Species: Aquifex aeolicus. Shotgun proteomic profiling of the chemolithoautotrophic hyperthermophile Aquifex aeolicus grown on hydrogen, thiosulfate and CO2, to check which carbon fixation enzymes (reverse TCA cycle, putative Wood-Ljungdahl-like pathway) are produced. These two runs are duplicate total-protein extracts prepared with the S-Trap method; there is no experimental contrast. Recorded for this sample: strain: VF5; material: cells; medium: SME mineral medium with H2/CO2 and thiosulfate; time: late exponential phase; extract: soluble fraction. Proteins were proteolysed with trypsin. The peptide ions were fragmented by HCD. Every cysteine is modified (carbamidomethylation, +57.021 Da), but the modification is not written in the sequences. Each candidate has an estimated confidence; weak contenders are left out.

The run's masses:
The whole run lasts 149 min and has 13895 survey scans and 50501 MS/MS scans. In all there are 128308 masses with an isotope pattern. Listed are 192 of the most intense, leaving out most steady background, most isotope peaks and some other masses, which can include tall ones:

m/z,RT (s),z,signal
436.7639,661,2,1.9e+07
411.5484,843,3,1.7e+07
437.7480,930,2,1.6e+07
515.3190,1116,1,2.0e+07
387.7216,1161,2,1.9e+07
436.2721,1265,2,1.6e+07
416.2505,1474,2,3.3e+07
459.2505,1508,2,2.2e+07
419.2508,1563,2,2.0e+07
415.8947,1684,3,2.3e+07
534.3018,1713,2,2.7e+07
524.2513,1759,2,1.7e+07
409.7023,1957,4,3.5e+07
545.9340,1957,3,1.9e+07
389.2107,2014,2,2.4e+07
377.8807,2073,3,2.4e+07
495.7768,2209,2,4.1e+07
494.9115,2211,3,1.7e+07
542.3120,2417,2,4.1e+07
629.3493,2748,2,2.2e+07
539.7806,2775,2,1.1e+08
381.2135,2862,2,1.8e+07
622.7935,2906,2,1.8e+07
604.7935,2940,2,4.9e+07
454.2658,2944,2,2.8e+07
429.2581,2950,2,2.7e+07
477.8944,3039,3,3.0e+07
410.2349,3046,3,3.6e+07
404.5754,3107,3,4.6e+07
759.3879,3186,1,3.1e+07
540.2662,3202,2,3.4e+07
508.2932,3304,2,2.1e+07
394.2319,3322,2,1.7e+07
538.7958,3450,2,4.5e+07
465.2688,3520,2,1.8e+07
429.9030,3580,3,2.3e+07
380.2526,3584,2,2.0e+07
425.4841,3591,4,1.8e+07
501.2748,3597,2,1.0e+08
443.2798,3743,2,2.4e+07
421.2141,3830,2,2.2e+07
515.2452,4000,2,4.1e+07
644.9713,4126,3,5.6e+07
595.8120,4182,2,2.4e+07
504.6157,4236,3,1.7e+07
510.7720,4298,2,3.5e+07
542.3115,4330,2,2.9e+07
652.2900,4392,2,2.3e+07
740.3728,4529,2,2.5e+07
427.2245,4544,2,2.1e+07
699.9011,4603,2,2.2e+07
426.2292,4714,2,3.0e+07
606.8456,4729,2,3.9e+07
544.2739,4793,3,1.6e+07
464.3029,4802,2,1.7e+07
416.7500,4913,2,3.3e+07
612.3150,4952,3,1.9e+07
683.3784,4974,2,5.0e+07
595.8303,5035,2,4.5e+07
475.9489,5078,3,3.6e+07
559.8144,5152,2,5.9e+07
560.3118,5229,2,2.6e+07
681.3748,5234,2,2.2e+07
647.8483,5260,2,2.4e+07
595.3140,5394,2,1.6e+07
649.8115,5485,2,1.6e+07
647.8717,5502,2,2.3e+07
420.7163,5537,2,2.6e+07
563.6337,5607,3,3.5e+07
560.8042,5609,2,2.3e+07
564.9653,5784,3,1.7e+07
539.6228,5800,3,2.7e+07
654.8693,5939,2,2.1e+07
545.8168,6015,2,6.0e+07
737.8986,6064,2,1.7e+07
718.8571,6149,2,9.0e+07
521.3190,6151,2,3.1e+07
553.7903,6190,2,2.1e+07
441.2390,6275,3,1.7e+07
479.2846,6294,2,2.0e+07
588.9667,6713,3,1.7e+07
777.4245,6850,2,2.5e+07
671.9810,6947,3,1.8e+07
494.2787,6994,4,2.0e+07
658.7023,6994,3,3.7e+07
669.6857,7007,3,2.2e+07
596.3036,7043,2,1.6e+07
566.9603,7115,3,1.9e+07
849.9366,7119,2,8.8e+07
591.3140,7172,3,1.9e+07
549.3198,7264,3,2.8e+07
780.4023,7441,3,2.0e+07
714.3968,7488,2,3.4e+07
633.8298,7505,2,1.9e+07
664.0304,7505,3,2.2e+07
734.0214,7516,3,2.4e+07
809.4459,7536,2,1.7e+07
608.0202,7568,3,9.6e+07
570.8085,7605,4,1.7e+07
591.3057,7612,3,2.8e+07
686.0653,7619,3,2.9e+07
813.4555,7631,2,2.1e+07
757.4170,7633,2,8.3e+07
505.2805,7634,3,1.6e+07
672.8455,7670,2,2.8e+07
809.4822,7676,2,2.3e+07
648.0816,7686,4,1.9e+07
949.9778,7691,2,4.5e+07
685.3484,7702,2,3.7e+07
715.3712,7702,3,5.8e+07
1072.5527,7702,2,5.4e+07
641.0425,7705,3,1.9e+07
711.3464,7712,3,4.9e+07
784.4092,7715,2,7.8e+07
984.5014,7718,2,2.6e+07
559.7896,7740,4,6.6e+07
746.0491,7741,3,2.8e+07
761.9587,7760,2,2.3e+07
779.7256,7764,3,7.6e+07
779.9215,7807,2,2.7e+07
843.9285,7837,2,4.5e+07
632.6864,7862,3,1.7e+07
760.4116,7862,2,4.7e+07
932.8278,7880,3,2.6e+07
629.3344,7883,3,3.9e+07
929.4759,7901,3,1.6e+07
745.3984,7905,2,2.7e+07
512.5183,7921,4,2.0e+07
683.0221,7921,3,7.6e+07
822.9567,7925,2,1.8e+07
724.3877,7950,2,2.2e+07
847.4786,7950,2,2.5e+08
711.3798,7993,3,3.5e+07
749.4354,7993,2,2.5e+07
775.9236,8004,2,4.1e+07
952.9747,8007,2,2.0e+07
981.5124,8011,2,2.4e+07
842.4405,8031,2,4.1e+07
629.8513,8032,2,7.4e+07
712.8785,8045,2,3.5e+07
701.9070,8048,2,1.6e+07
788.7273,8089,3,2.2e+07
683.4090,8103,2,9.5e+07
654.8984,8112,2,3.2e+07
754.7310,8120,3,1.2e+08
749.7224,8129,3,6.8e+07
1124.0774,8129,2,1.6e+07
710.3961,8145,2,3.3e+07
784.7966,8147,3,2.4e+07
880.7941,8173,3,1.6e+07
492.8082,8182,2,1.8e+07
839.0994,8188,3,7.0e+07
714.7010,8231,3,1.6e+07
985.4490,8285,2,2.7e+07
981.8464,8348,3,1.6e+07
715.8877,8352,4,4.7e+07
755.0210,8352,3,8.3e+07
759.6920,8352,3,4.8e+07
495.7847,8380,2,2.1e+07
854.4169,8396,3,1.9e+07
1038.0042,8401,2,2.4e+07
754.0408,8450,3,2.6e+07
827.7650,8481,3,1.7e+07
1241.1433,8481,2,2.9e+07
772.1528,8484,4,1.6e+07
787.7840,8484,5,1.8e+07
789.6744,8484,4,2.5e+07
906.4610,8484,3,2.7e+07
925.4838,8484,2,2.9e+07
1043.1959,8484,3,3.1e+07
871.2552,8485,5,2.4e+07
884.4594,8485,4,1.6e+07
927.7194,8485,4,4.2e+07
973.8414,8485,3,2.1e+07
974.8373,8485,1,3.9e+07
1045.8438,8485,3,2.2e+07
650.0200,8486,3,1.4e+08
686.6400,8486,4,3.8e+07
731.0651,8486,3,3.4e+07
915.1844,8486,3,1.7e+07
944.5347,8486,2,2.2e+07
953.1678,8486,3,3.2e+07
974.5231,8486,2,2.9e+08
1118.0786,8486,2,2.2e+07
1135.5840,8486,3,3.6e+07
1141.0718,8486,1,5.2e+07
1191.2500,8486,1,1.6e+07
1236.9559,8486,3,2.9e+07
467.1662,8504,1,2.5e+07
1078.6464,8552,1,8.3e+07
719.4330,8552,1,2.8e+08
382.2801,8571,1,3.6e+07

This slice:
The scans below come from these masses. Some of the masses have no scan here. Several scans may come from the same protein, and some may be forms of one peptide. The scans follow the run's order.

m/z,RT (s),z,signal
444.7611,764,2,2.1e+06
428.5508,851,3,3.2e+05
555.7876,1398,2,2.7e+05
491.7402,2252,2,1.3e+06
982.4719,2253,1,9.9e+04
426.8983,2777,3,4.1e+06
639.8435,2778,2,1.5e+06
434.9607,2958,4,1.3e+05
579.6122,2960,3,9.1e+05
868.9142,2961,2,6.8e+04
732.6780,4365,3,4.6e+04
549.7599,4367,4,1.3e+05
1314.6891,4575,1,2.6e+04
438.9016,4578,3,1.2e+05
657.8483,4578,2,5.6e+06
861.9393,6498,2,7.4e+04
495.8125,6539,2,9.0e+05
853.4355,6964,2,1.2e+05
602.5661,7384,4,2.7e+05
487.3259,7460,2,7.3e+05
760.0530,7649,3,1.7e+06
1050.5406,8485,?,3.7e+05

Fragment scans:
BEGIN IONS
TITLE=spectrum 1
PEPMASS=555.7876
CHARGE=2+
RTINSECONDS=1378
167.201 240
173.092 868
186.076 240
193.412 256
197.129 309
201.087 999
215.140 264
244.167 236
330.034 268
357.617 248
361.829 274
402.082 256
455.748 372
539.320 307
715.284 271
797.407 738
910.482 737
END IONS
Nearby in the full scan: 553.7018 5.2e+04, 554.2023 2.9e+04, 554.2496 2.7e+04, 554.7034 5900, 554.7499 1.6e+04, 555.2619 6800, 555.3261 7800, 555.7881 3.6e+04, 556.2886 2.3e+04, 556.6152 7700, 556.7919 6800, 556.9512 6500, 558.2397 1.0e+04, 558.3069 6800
Ion assignments:
m/z 539.320: y4
m/z 797.407: y6 +EE
m/z 910.482: y7 +I
m/z 455.748: y7 2+
m/z 201.087: b2 +AE
m/z 173.092: a2
Likeliest peptide: AEIEEYTKK (prob. 0.90)
Protein: Lon protease (lon, O66605)

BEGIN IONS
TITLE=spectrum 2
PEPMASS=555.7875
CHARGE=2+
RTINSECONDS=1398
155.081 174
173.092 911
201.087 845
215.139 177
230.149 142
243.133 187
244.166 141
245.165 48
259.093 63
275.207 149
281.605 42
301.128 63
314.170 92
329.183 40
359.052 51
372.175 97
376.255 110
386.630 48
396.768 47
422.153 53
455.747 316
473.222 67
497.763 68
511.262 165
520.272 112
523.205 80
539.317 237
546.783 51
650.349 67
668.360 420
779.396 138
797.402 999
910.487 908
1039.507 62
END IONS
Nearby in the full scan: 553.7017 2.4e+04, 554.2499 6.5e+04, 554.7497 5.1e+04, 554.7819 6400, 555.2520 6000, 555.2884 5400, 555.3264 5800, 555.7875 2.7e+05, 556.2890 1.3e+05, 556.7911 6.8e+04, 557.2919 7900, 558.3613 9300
Same precursor as scan 1 and at about the same time. The peaks in common include that scan's b2, y4, y6, y7 and y7 2+.
Ion assignments:
m/z 275.207: y2 +KK
m/z 376.255: y3 +T
m/z 539.317: y4 +Y
m/z 668.360: y5 +E
m/z 797.402: y6 +E
m/z 910.487: y7 +I
m/z 455.747: y7 2+
m/z 520.272: y8 2+ +E
m/z 201.087: b2 +AE
m/z 314.170: b3 +I
m/z 650.349: y5-H2O
m/z 779.396: y6-H2O
m/z 511.262: y8-H2O 2+
m/z 173.092: a2
m/z 546.783: precursor-H2O 2+
m/z 215.139: internal EI-CO
m/z 230.149: internal TK
m/z 243.133: internal EI
m/z 259.093: internal EE
m/z 372.175: internal EIE
m/z 422.153: internal EEY
m/z 523.205: internal EEYT
Likeliest peptide: AEIEEYTKK (prob. 0.99)
Protein: Lon protease (lon, O66605)

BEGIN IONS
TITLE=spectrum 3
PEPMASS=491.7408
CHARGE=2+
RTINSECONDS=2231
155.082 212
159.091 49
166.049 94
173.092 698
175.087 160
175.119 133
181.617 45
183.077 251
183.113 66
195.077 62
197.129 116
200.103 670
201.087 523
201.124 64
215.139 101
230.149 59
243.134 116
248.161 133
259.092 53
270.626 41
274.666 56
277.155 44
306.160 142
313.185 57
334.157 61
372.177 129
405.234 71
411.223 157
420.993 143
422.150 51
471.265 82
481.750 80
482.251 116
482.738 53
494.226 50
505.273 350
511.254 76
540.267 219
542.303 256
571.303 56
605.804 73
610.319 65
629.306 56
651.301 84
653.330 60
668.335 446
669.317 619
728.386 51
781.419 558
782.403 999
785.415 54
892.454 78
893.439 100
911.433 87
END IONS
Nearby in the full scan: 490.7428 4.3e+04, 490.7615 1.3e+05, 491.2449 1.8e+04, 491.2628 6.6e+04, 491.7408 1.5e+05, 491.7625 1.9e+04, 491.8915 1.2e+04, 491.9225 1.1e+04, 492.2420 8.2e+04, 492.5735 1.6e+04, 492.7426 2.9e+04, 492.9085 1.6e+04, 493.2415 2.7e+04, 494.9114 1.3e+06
Relative to scan 2, the neutral mass is about 128.09 Da lighter. Recurring here: that scan's b2. Shifted by that mass: scan 2's y3 to 248.161 (y2 here), y4 to 411.223 (y3 here), y5 to 540.267 (y4 here), y6 to 669.317 (y5 here), y7 to 782.403 (y6 here).
Ion assignments:
m/z 248.161: y2 +TK
m/z 411.223: y3 +Y
m/z 540.267: y4 +E
m/z 669.317: y5 +E
m/z 782.403: y6 +I
m/z 911.433: y7 +E
m/z 201.087: b2 +AE
m/z 230.149: y2-H2O
m/z 651.301: y5-H2O
m/z 893.439: y7-H2O
m/z 183.077: b2-H2O
m/z 173.092: a2
m/z 482.738: precursor-H2O 2+
m/z 215.139: internal EI-CO
m/z 243.134: internal EI
m/z 259.092: internal EE
m/z 372.177: internal EIE
Likeliest peptide: AEIEEYTK (prob. 0.99)
Protein: Lon protease (lon, O66605)

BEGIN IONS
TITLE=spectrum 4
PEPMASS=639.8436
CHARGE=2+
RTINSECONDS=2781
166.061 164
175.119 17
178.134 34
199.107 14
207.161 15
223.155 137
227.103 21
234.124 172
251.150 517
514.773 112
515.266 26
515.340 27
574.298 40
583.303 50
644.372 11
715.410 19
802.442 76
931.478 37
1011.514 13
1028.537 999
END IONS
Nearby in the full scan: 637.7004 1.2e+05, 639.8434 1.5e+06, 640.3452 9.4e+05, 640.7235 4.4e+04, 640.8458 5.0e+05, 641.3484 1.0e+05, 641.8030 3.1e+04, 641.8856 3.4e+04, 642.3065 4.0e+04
Ion assignments:
m/z 175.119: y1 +R
m/z 644.372: y6
m/z 715.410: y7 +A
m/z 802.442: y8 +S
m/z 931.478: y9 +E
m/z 1028.537: y10 +P
m/z 514.773: y10 2+
m/z 583.303: y11 2+ +H
m/z 251.150: b2 +LH
m/z 1011.514: y10-NH3
m/z 574.298: y11-H2O 2+
m/z 223.155: a2
m/z 199.107: internal PE-CO
m/z 227.103: internal PE
Likeliest peptide: LHPESAEAGVIR (prob. 0.99)
Protein: Lon protease (lon, O66605)

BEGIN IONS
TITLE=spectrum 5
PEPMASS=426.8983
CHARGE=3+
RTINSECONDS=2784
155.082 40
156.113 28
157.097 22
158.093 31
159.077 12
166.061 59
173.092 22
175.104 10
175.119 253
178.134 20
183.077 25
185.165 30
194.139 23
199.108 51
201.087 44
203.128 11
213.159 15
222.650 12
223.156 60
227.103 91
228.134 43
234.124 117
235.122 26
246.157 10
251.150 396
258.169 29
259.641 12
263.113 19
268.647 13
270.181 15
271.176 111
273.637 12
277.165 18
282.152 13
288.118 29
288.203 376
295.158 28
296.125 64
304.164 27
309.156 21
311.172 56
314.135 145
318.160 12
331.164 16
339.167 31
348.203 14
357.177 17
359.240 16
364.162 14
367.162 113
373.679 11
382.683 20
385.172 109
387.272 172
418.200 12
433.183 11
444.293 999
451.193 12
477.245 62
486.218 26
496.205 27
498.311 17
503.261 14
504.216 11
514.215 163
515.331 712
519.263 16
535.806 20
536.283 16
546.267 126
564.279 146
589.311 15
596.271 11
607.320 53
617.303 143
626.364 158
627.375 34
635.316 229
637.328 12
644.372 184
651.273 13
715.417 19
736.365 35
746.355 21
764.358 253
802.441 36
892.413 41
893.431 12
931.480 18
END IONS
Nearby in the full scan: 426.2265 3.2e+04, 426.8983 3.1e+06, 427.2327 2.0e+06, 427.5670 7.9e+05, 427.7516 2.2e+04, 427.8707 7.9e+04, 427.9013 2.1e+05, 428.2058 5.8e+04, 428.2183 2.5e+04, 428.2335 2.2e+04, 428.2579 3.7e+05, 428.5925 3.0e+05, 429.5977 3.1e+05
The same neutral mass as scan 4, at another charge and at about the same time. Shared peaks include that scan's b2, y1, y6, y7, y8 and y9.
Ion assignments:
m/z 175.119: y1 +R
m/z 288.203: y2 +I
m/z 387.272: y3 +V
m/z 194.139: y3 2+
m/z 444.293: y4 +G
m/z 222.650: y4 2+
m/z 515.331: y5 +A
m/z 258.169: y5 2+
m/z 644.372: y6 +E
m/z 715.417: y7 +A
m/z 802.441: y8 +S
m/z 931.480: y9 +E
m/z 251.150: b2 +LH
m/z 348.203: b3 +P
m/z 477.245: b4 +E
m/z 564.279: b5 +S
m/z 635.316: b6 +A
m/z 318.160: b6 2+
m/z 764.358: b7 +E
m/z 382.683: b7 2+
m/z 418.200: b8 2+ +A
m/z 892.413: b9 +G
m/z 158.093: y1-NH3
m/z 271.176: y2-NH3
m/z 626.364: y6-H2O
m/z 546.267: b5-H2O
m/z 273.637: b5-H2O 2+
m/z 617.303: b6-H2O
m/z 309.156: b6-H2O 2+
m/z 373.679: b7-H2O 2+
m/z 223.156: a2
m/z 536.283: a5
m/z 607.320: a6
m/z 736.365: a7
m/z 157.097: internal GV
m/z 159.077: internal SA
m/z 173.092: internal AE-CO
m/z 183.077: internal AE-H2O
m/z 185.165: internal VI-CO
m/z 199.108: internal PE-CO
m/z 201.087: internal AE
m/z 213.159: internal VI
m/z 227.103: internal PE
m/z 228.134: internal AGV
m/z 270.181: internal GVI
m/z 288.118: internal ESA
m/z 296.125: internal PES-H2O
m/z 314.135: internal PES
m/z 357.177: internal EAGV
m/z 364.162: internal HPE
m/z 385.172: internal PESA
m/z 451.193: internal HPES
m/z 514.215: internal PESAE
Likeliest peptide: LHPESAEAGVIR (prob. 0.99)
Protein: Lon protease (lon, O66605)

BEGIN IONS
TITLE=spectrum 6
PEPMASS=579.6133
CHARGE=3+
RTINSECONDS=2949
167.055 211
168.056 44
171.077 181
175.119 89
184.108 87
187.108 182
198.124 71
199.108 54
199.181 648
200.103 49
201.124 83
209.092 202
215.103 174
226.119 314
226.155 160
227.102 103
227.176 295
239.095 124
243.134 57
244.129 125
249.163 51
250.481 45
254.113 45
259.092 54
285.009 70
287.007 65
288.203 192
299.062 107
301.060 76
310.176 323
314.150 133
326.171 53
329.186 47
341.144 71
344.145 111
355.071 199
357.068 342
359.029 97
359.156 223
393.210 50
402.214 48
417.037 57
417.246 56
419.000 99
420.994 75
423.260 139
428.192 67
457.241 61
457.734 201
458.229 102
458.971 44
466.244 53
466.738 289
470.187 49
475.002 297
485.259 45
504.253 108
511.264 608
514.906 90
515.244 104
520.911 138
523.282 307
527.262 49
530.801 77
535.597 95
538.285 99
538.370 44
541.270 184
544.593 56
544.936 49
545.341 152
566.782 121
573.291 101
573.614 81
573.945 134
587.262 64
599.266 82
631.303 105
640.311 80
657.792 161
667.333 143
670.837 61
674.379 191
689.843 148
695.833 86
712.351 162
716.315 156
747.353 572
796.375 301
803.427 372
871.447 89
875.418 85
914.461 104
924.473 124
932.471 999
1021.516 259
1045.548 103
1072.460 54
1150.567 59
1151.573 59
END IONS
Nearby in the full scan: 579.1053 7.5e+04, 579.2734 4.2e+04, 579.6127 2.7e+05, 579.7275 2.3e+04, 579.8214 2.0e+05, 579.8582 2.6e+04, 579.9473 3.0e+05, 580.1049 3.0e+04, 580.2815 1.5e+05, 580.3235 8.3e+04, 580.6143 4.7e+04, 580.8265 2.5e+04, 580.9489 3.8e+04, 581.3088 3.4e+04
Ion assignments:
m/z 310.176: y2 +YK
m/z 423.260: y3 +I
m/z 538.285: y4 +D
m/z 667.333: y5 +E
m/z 796.375: y6 +E
m/z 924.473: y7 +K
m/z 1021.516: y8 +P
m/z 511.264: y8 2+
m/z 1150.567: y9 +E
m/z 640.311: y10 2+ +E
m/z 689.843: y11 2+ +V
m/z 747.353: y12 2+ +D
m/z 541.270: y13 3+ +K
m/z 244.129: b2 +DK
m/z 359.156: b3 +D
m/z 458.229: b4 +V
m/z 587.262: b5 +E
m/z 716.315: b6 +E
m/z 657.792: b11 2+
m/z 566.782: y9-H2O 2+
m/z 631.303: y10-H2O 2+
m/z 226.119: b2-H2O
m/z 227.102: b2-NH3
m/z 341.144: b3-H2O
m/z 171.077: b3-H2O 2+
m/z 573.614: precursor-H2O 3+
m/z 573.945: precursor-NH3 3+
m/z 344.145: internal DVE
m/z 599.266: internal PKEED
m/z 712.351: internal PKEEDI
m/z 1151.573: y9 M+1
Likeliest peptide: DKDVEEPKEEDIYK (prob. 0.99)
Protein: Lon protease (lon, O66605)

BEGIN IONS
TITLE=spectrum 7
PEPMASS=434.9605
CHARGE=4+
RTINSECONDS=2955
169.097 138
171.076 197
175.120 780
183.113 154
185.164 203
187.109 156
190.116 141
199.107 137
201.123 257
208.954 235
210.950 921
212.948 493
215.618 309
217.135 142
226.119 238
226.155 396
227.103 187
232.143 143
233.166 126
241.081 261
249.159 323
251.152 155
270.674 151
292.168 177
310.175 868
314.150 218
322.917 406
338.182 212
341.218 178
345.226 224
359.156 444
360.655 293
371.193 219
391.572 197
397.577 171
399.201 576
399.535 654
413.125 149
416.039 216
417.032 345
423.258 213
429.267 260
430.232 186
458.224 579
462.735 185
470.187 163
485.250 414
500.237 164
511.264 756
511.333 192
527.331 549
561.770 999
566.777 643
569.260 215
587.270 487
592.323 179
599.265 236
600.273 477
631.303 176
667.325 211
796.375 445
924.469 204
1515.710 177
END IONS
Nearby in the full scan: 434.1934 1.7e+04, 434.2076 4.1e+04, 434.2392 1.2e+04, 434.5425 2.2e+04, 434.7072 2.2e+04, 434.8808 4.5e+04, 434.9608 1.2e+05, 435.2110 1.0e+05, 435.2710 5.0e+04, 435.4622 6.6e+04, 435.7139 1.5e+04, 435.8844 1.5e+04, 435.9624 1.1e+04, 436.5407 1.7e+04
The same neutral mass as scan 6, in a different charge state and at about the same time. Recurring here: scan 6's b4, b5, y2, y3, y5, y6, y7 and y8 2+.
Ion assignments:
m/z 310.175: y2 +YK
m/z 423.258: y3 +I
m/z 667.325: y5 +ED
m/z 796.375: y6 +E
m/z 924.469: y7 +K
m/z 462.735: y7 2+
m/z 511.264: y8 2+ +P
m/z 359.156: b3 +DKD
m/z 458.224: b4 +V
m/z 587.270: b5 +E
m/z 600.273: b10 2+
m/z 292.168: y2-H2O
m/z 566.777: y9-H2O 2+
m/z 631.303: y10-H2O 2+
m/z 226.119: b2-H2O
m/z 227.103: b2-NH3
m/z 171.076: b3-H2O 2+
m/z 569.260: b5-H2O
m/z 430.232: a4
m/z 599.265: internal PKEED
Likeliest peptide: DKDVEEPKEEDIYK (prob. 0.99)
Protein: Lon protease (lon, O66605)

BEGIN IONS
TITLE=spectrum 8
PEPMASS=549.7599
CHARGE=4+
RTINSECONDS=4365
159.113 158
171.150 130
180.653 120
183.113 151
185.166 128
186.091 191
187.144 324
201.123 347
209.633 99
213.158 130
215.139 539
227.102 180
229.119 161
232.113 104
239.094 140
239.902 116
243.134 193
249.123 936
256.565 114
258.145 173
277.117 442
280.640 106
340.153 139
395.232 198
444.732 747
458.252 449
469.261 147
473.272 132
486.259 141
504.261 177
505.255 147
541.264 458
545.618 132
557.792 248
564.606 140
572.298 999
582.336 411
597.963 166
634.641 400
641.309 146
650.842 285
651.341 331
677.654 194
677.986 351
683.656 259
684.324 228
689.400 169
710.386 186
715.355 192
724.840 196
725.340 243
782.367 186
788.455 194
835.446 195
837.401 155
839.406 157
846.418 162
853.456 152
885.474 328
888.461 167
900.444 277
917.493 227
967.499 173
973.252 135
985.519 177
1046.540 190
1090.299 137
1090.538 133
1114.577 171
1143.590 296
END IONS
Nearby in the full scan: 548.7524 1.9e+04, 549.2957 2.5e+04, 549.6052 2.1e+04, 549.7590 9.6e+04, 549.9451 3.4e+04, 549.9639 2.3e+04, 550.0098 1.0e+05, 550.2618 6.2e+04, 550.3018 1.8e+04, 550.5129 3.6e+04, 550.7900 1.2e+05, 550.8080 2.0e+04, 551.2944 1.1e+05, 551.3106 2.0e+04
Ion assignments:
m/z 504.261: y4
m/z 788.455: y7 +GVK
m/z 917.493: y8 +E
m/z 1046.540: y9 +E
m/z 1143.590: y10 +P
m/z 572.298: y10 2+
m/z 782.367: y13 2+ +ECM
m/z 564.606: y14 3+ +K
m/z 683.656: y17 3+ +EEV
m/z 277.117: b2 +FE
m/z 258.145: y2-H2O
m/z 486.259: y4-H2O
m/z 837.401: y14-H2O 2+
m/z 249.123: a2
Likeliest peptide: FEEVKECMPEEGVKEVEK (prob. 0.99)
Protein: Lon protease (lon, O66605)

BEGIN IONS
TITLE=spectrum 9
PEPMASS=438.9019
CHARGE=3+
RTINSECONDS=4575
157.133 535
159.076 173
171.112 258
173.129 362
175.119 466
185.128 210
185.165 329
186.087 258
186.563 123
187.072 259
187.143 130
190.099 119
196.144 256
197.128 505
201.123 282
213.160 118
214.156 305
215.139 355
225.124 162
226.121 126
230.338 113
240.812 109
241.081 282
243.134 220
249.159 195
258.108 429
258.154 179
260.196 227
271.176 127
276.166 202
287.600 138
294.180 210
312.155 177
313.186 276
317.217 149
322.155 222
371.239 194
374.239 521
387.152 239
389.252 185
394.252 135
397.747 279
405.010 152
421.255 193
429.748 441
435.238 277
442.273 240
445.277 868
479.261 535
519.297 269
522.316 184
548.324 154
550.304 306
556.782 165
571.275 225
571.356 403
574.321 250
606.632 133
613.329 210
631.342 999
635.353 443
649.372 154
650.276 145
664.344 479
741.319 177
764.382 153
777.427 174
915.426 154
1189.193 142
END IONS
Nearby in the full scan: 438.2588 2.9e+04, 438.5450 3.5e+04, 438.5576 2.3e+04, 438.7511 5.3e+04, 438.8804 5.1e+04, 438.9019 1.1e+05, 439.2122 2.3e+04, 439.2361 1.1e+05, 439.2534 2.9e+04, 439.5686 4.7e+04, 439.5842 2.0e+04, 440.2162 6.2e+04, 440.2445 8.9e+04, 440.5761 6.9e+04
Ion assignments:
m/z 260.196: y2 +IK
m/z 317.217: y3 +G
m/z 374.239: y4 +G
m/z 445.277: y5 +A
m/z 574.321: y6 +E
m/z 631.342: y7 +G
m/z 185.128: b2 +AI
m/z 313.186: b3 +Q
m/z 571.275: b5 +EE
m/z 613.329: y7-H2O
m/z 556.782: y11-H2O 2+
m/z 157.133: a2
m/z 186.087: internal AGG
m/z 258.108: internal GEA
m/z 387.152: internal QEE
Likeliest peptide: AIQEELGEAGGIK (prob. 0.99)
Protein: Lon protease (lon, O66605)

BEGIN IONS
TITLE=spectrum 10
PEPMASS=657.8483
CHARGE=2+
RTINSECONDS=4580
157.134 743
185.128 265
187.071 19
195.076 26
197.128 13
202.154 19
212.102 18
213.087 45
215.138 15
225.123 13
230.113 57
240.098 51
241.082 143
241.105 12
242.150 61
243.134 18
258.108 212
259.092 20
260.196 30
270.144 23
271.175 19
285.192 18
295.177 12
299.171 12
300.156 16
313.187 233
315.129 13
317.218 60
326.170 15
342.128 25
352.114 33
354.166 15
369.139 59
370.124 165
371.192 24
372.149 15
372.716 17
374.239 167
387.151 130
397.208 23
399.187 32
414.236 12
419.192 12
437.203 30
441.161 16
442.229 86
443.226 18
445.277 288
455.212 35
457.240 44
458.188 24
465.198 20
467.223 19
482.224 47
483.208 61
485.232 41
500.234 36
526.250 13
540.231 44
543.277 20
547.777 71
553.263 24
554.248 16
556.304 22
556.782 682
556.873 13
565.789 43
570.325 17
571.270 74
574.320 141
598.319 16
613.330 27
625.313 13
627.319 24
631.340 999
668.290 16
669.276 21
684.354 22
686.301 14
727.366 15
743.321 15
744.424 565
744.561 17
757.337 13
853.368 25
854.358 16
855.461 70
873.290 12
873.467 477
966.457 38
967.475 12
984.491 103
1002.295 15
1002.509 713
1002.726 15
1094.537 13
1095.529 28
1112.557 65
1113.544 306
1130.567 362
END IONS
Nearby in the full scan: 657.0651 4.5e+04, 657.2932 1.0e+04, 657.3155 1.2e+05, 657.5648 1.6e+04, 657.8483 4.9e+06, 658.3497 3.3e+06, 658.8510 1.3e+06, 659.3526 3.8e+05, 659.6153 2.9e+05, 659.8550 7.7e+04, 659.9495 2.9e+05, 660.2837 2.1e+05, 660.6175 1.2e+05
The same neutral mass as scan 9, at another charge and at about the same time. Recurring here: that scan's b3, b5, y2, y3, y4, y5, y6 and y7.
Ion assignments:
m/z 260.196: y2 +IK
m/z 317.218: y3 +G
m/z 374.239: y4 +G
m/z 445.277: y5 +A
m/z 574.320: y6 +E
m/z 631.340: y7 +G
m/z 744.424: y8 +L
m/z 372.716: y8 2+
m/z 873.467: y9 +E
m/z 1002.509: y10 +E
m/z 1130.567: y11 +Q
m/z 565.789: y11 2+
m/z 185.128: b2 +AI
m/z 313.187: b3 +Q
m/z 442.229: b4 +E
m/z 571.270: b5 +E
m/z 684.354: b6 +L
m/z 556.304: y6-H2O
m/z 613.330: y7-H2O
m/z 855.461: y9-H2O
m/z 984.491: y10-H2O
m/z 1112.557: y11-H2O
m/z 1113.544: y11-NH3
m/z 556.782: y11-H2O 2+
m/z 295.177: b3-H2O
m/z 553.263: b5-H2O
m/z 554.248: b5-NH3
m/z 157.134: a2
m/z 285.192: a3
m/z 414.236: a4
m/z 543.277: a5
m/z 187.071: internal GE
m/z 215.138: internal EL-CO
m/z 225.123: internal EL-H2O
m/z 230.113: internal QE-CO
m/z 240.098: internal QE-H2O
m/z 241.082: internal EE-H2O
m/z 242.150: internal IQ
m/z 243.134: internal EL
m/z 258.108: internal QE
m/z 259.092: internal EE
m/z 299.171: internal AGGI
m/z 300.156: internal ELG
m/z 315.129: internal GEAG
m/z 369.139: internal QEE-H2O
m/z 371.192: internal IQE
m/z 387.151: internal QEE
m/z 500.234: internal IQEE
Likeliest peptide: AIQEELGEAGGIK (prob. 0.99)
Protein: Lon protease (lon, O66605)

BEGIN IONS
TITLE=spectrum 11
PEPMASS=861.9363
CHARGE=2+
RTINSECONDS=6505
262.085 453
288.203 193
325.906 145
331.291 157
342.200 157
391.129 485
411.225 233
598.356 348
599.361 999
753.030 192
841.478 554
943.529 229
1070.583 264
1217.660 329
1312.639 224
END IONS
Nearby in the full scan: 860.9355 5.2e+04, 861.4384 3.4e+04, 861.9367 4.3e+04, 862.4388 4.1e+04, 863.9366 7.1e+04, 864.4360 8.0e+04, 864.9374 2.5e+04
Ion assignments:
m/z 841.478: y8
m/z 1070.583: y10 +QT
m/z 1217.660: y11 +F
m/z 262.085: b2 +M[Oxidation]N
m/z 391.129: b3 +E
m/z 598.356: y6-H2O
m/z 599.361: y6-H2O M+1
Likeliest peptide: M[Oxidation]NELFQTPQVEAGIK via the M+2 peak (prob. 0.90)
Protein: Lon protease (lon, O66605)

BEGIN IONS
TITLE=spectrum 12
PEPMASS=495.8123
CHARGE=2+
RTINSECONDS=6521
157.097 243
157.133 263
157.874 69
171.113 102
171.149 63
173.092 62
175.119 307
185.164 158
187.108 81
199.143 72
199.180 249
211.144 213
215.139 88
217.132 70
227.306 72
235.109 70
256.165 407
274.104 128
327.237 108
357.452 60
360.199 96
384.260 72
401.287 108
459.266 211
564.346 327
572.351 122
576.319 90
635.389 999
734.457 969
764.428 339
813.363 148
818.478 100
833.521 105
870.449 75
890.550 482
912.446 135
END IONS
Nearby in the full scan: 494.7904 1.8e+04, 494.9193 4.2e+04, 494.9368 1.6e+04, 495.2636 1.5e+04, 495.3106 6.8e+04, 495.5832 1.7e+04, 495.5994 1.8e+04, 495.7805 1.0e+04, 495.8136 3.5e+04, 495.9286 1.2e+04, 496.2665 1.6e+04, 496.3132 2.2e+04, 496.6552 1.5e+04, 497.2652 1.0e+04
Ion assignments:
m/z 175.119: y1 +R
m/z 401.287: y3 +IL
m/z 564.346: y4 +Y
m/z 635.389: y5 +A
m/z 734.457: y6 +V
m/z 833.521: y7 +V
m/z 890.550: y8 +G
m/z 157.097: b2 +VG
m/z 256.165: b3 +V
m/z 384.260: y3-NH3
m/z 171.113: internal VA
m/z 171.149: internal VV-CO
m/z 199.143: internal VV
m/z 235.109: internal AY
Likeliest peptide: VGVVAYILR via the M+1 peak (prob. 0.99)
Protein: Lon protease (lon, O66605)

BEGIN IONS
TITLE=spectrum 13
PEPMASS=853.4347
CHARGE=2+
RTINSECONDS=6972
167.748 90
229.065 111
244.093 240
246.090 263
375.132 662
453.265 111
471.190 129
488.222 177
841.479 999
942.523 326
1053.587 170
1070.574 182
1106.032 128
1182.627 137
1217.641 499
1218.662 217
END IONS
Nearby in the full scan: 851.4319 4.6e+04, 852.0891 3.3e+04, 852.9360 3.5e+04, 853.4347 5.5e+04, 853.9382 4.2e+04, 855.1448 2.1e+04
Ion assignments:
m/z 841.479: y8
m/z 942.523: y9 +T
m/z 1070.574: y10 +Q
m/z 1217.641: y11 +F
m/z 246.090: b2 +MN
m/z 375.132: b3 +E
m/z 488.222: b4 +L
m/z 229.065: b2-NH3
m/z 471.190: b4-NH3
m/z 244.093: internal NE
Likeliest peptide: MNELFQTPQVEAGIK via the M+1 peak (prob. 0.90)
Protein: Lon protease (lon, O66605)

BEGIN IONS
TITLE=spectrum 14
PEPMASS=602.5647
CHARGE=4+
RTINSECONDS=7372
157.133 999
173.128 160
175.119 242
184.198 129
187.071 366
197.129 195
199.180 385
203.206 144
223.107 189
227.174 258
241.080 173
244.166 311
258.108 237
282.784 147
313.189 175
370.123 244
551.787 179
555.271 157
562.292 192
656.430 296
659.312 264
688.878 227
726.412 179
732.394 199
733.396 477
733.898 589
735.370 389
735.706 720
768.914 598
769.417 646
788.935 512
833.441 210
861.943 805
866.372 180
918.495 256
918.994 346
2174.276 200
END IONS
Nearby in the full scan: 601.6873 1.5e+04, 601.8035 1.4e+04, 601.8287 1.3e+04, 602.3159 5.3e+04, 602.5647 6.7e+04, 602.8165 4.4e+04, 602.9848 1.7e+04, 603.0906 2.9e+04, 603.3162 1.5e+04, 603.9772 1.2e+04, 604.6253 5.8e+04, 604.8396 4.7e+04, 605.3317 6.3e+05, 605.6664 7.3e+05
Ion assignments:
m/z 733.396: y13 2+
m/z 768.914: y14 2+ +A
m/z 833.441: y15 2+ +E
m/z 861.943: y16 2+ +G
m/z 918.495: y17 2+ +L
m/z 313.189: b3 +AIQ
m/z 157.133: a2
m/z 258.108: internal GEA
m/z 733.898: y13 2+ M+1
m/z 769.417: y14 2+ M+1
m/z 918.994: y17 2+ M+1
Likeliest peptide: AIQEELGEAGGIKAEIEEYTKK via the M+1 peak (prob. 0.90)
Protein: Lon protease (lon, O66605)

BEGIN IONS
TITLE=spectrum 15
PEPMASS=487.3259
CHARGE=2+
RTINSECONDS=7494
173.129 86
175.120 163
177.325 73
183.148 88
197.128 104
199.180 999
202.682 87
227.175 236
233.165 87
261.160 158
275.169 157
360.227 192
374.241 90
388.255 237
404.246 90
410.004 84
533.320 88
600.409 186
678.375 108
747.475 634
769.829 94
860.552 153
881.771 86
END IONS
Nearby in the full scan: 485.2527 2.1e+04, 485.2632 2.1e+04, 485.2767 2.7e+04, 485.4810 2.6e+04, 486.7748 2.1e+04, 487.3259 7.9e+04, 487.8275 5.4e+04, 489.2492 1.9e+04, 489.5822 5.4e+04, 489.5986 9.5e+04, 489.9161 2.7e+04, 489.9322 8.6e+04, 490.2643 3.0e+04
Ion assignments:
m/z 275.169: y2 +QK
m/z 388.255: y3 +L
m/z 600.409: y5 +LV
m/z 747.475: y6 +F
m/z 860.552: y7 +I
m/z 227.175: b2 +LI
m/z 374.241: b3 +F
m/z 199.180: a2
m/z 233.165: internal IF-CO
m/z 261.160: internal IF
m/z 360.227: internal FLV
Likeliest peptide: LIFLVLQK (prob. 0.99)
Protein: Lon protease (lon, O66605)

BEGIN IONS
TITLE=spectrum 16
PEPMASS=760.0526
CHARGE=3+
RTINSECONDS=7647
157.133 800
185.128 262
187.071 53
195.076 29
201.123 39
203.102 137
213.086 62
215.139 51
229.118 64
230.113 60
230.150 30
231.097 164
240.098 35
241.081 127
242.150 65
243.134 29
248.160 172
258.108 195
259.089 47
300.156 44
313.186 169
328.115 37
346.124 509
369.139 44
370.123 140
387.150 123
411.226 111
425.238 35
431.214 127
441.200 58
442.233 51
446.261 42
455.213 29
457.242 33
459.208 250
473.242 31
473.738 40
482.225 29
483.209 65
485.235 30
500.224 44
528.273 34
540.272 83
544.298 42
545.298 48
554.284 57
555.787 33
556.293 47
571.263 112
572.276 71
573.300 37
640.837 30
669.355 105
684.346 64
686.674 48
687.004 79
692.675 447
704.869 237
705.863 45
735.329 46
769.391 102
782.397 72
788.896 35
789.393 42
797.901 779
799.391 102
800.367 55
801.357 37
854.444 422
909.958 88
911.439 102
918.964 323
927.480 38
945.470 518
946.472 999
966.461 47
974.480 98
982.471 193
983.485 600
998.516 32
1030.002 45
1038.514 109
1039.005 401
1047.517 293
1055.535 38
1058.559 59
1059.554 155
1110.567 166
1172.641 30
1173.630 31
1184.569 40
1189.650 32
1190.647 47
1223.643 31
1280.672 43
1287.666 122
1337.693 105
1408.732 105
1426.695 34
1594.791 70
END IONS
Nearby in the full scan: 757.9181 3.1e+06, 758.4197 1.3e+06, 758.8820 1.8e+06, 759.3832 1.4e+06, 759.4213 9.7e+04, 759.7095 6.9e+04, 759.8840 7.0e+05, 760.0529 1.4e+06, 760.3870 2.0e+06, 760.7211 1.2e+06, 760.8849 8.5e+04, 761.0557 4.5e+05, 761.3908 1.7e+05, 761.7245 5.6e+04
Against scan 9, the neutral mass is about 963.45 Da heavier. The peaks in common include scan 9's b2 and b3. Moved by the same mass: that scan's y2 to 1223.643 (y10 here), y3 to 1280.672 (y11 here), y4 to 1337.693 (y12 here), y5 to 1408.732 (y13 here), y7 to 1594.791 (y15 here).
Ion assignments:
m/z 248.160: y2 +TK
m/z 411.226: y3 +Y
m/z 540.272: y4 +E
m/z 782.397: y6 +IE
m/z 911.439: y7 +E
m/z 982.471: y8 +A
m/z 1110.567: y9 +K
m/z 555.787: y9 2+
m/z 1223.643: y10 +I
m/z 1280.672: y11 +G
m/z 640.837: y11 2+
m/z 1337.693: y12 +G
m/z 669.355: y12 2+
m/z 1408.732: y13 +A
m/z 704.869: y13 2+
m/z 769.391: y14 2+ +E
m/z 1594.791: y15 +G
m/z 797.901: y15 2+
m/z 854.444: y16 2+ +L
m/z 918.964: y17 2+ +E
m/z 983.485: y18 2+ +E
m/z 1047.517: y19 2+ +Q
m/z 185.128: b2 +AI
m/z 313.186: b3 +Q
m/z 442.233: b4 +E
m/z 230.150: y2-H2O
m/z 788.896: y15-H2O 2+
m/z 789.393: y15-NH3 2+
m/z 909.958: y17-H2O 2+
m/z 974.480: y18-H2O 2+
m/z 1038.514: y19-H2O 2+
m/z 1039.005: y19-NH3 2+
m/z 157.133: a2
m/z 187.071: internal GE
m/z 215.139: internal EL-CO
m/z 230.113: internal QE-CO
m/z 240.098: internal QE-H2O
m/z 242.150: internal IQ
m/z 243.134: internal EL
m/z 258.108: internal QE
m/z 300.156: internal ELG
m/z 369.139: internal QEE-H2O
m/z 387.150: internal QEE
Likeliest peptide: AIQEELGEAGGIKAEIEEYTK (prob. 0.99)
Protein: Lon protease (lon, O66605)
Probable co-eluting peptide: TEDLLPLCEALDK (2+, m/z 758.88): b2 231.097, b3 346.124, y4 446.261, b4 459.208, y6 735.329, y8 945.470, y9 1058.559

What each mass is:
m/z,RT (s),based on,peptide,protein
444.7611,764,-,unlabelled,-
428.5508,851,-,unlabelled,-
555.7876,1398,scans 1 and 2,AEIEEYTKK,lon
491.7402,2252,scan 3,AEIEEYTK,lon
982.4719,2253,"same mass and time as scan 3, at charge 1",AEIEEYTK,lon
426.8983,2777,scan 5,LHPESAEAGVIR,lon
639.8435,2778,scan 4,LHPESAEAGVIR,lon
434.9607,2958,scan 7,DKDVEEPKEEDIYK,lon
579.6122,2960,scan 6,DKDVEEPKEEDIYK,lon
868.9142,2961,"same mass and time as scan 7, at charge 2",DKDVEEPKEEDIYK,lon
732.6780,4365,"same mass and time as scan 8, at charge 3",FEEVKECMPEEGVKEVEK,lon
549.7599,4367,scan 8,FEEVKECMPEEGVKEVEK,lon
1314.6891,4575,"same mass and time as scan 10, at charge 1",AIQEELGEAGGIK,lon
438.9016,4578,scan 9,AIQEELGEAGGIK,lon
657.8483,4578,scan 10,AIQEELGEAGGIK,lon
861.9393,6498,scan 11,M[Oxidation]NELFQTPQVEAGIK via the M+2 peak,lon
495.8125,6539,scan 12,VGVVAYILR via the M+1 peak,lon
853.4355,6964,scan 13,MNELFQTPQVEAGIK via the M+1 peak,lon
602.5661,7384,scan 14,AIQEELGEAGGIKAEIEEYTKK via the M+1 peak,lon
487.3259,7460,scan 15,LIFLVLQK,lon
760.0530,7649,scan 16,AIQEELGEAGGIKAEIEEYTK,lon
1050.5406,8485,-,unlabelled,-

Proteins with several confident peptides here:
- Scans 1, 2, 3, 4, 5, 6, 7, 8, 9, 10, 11, 12, 13, 14, 15 and 16: 11 peptides of Lon protease (lon, O66605). These scans cover residues 1-15, 55-85, 246-285 and 293-304 of its 795 residues.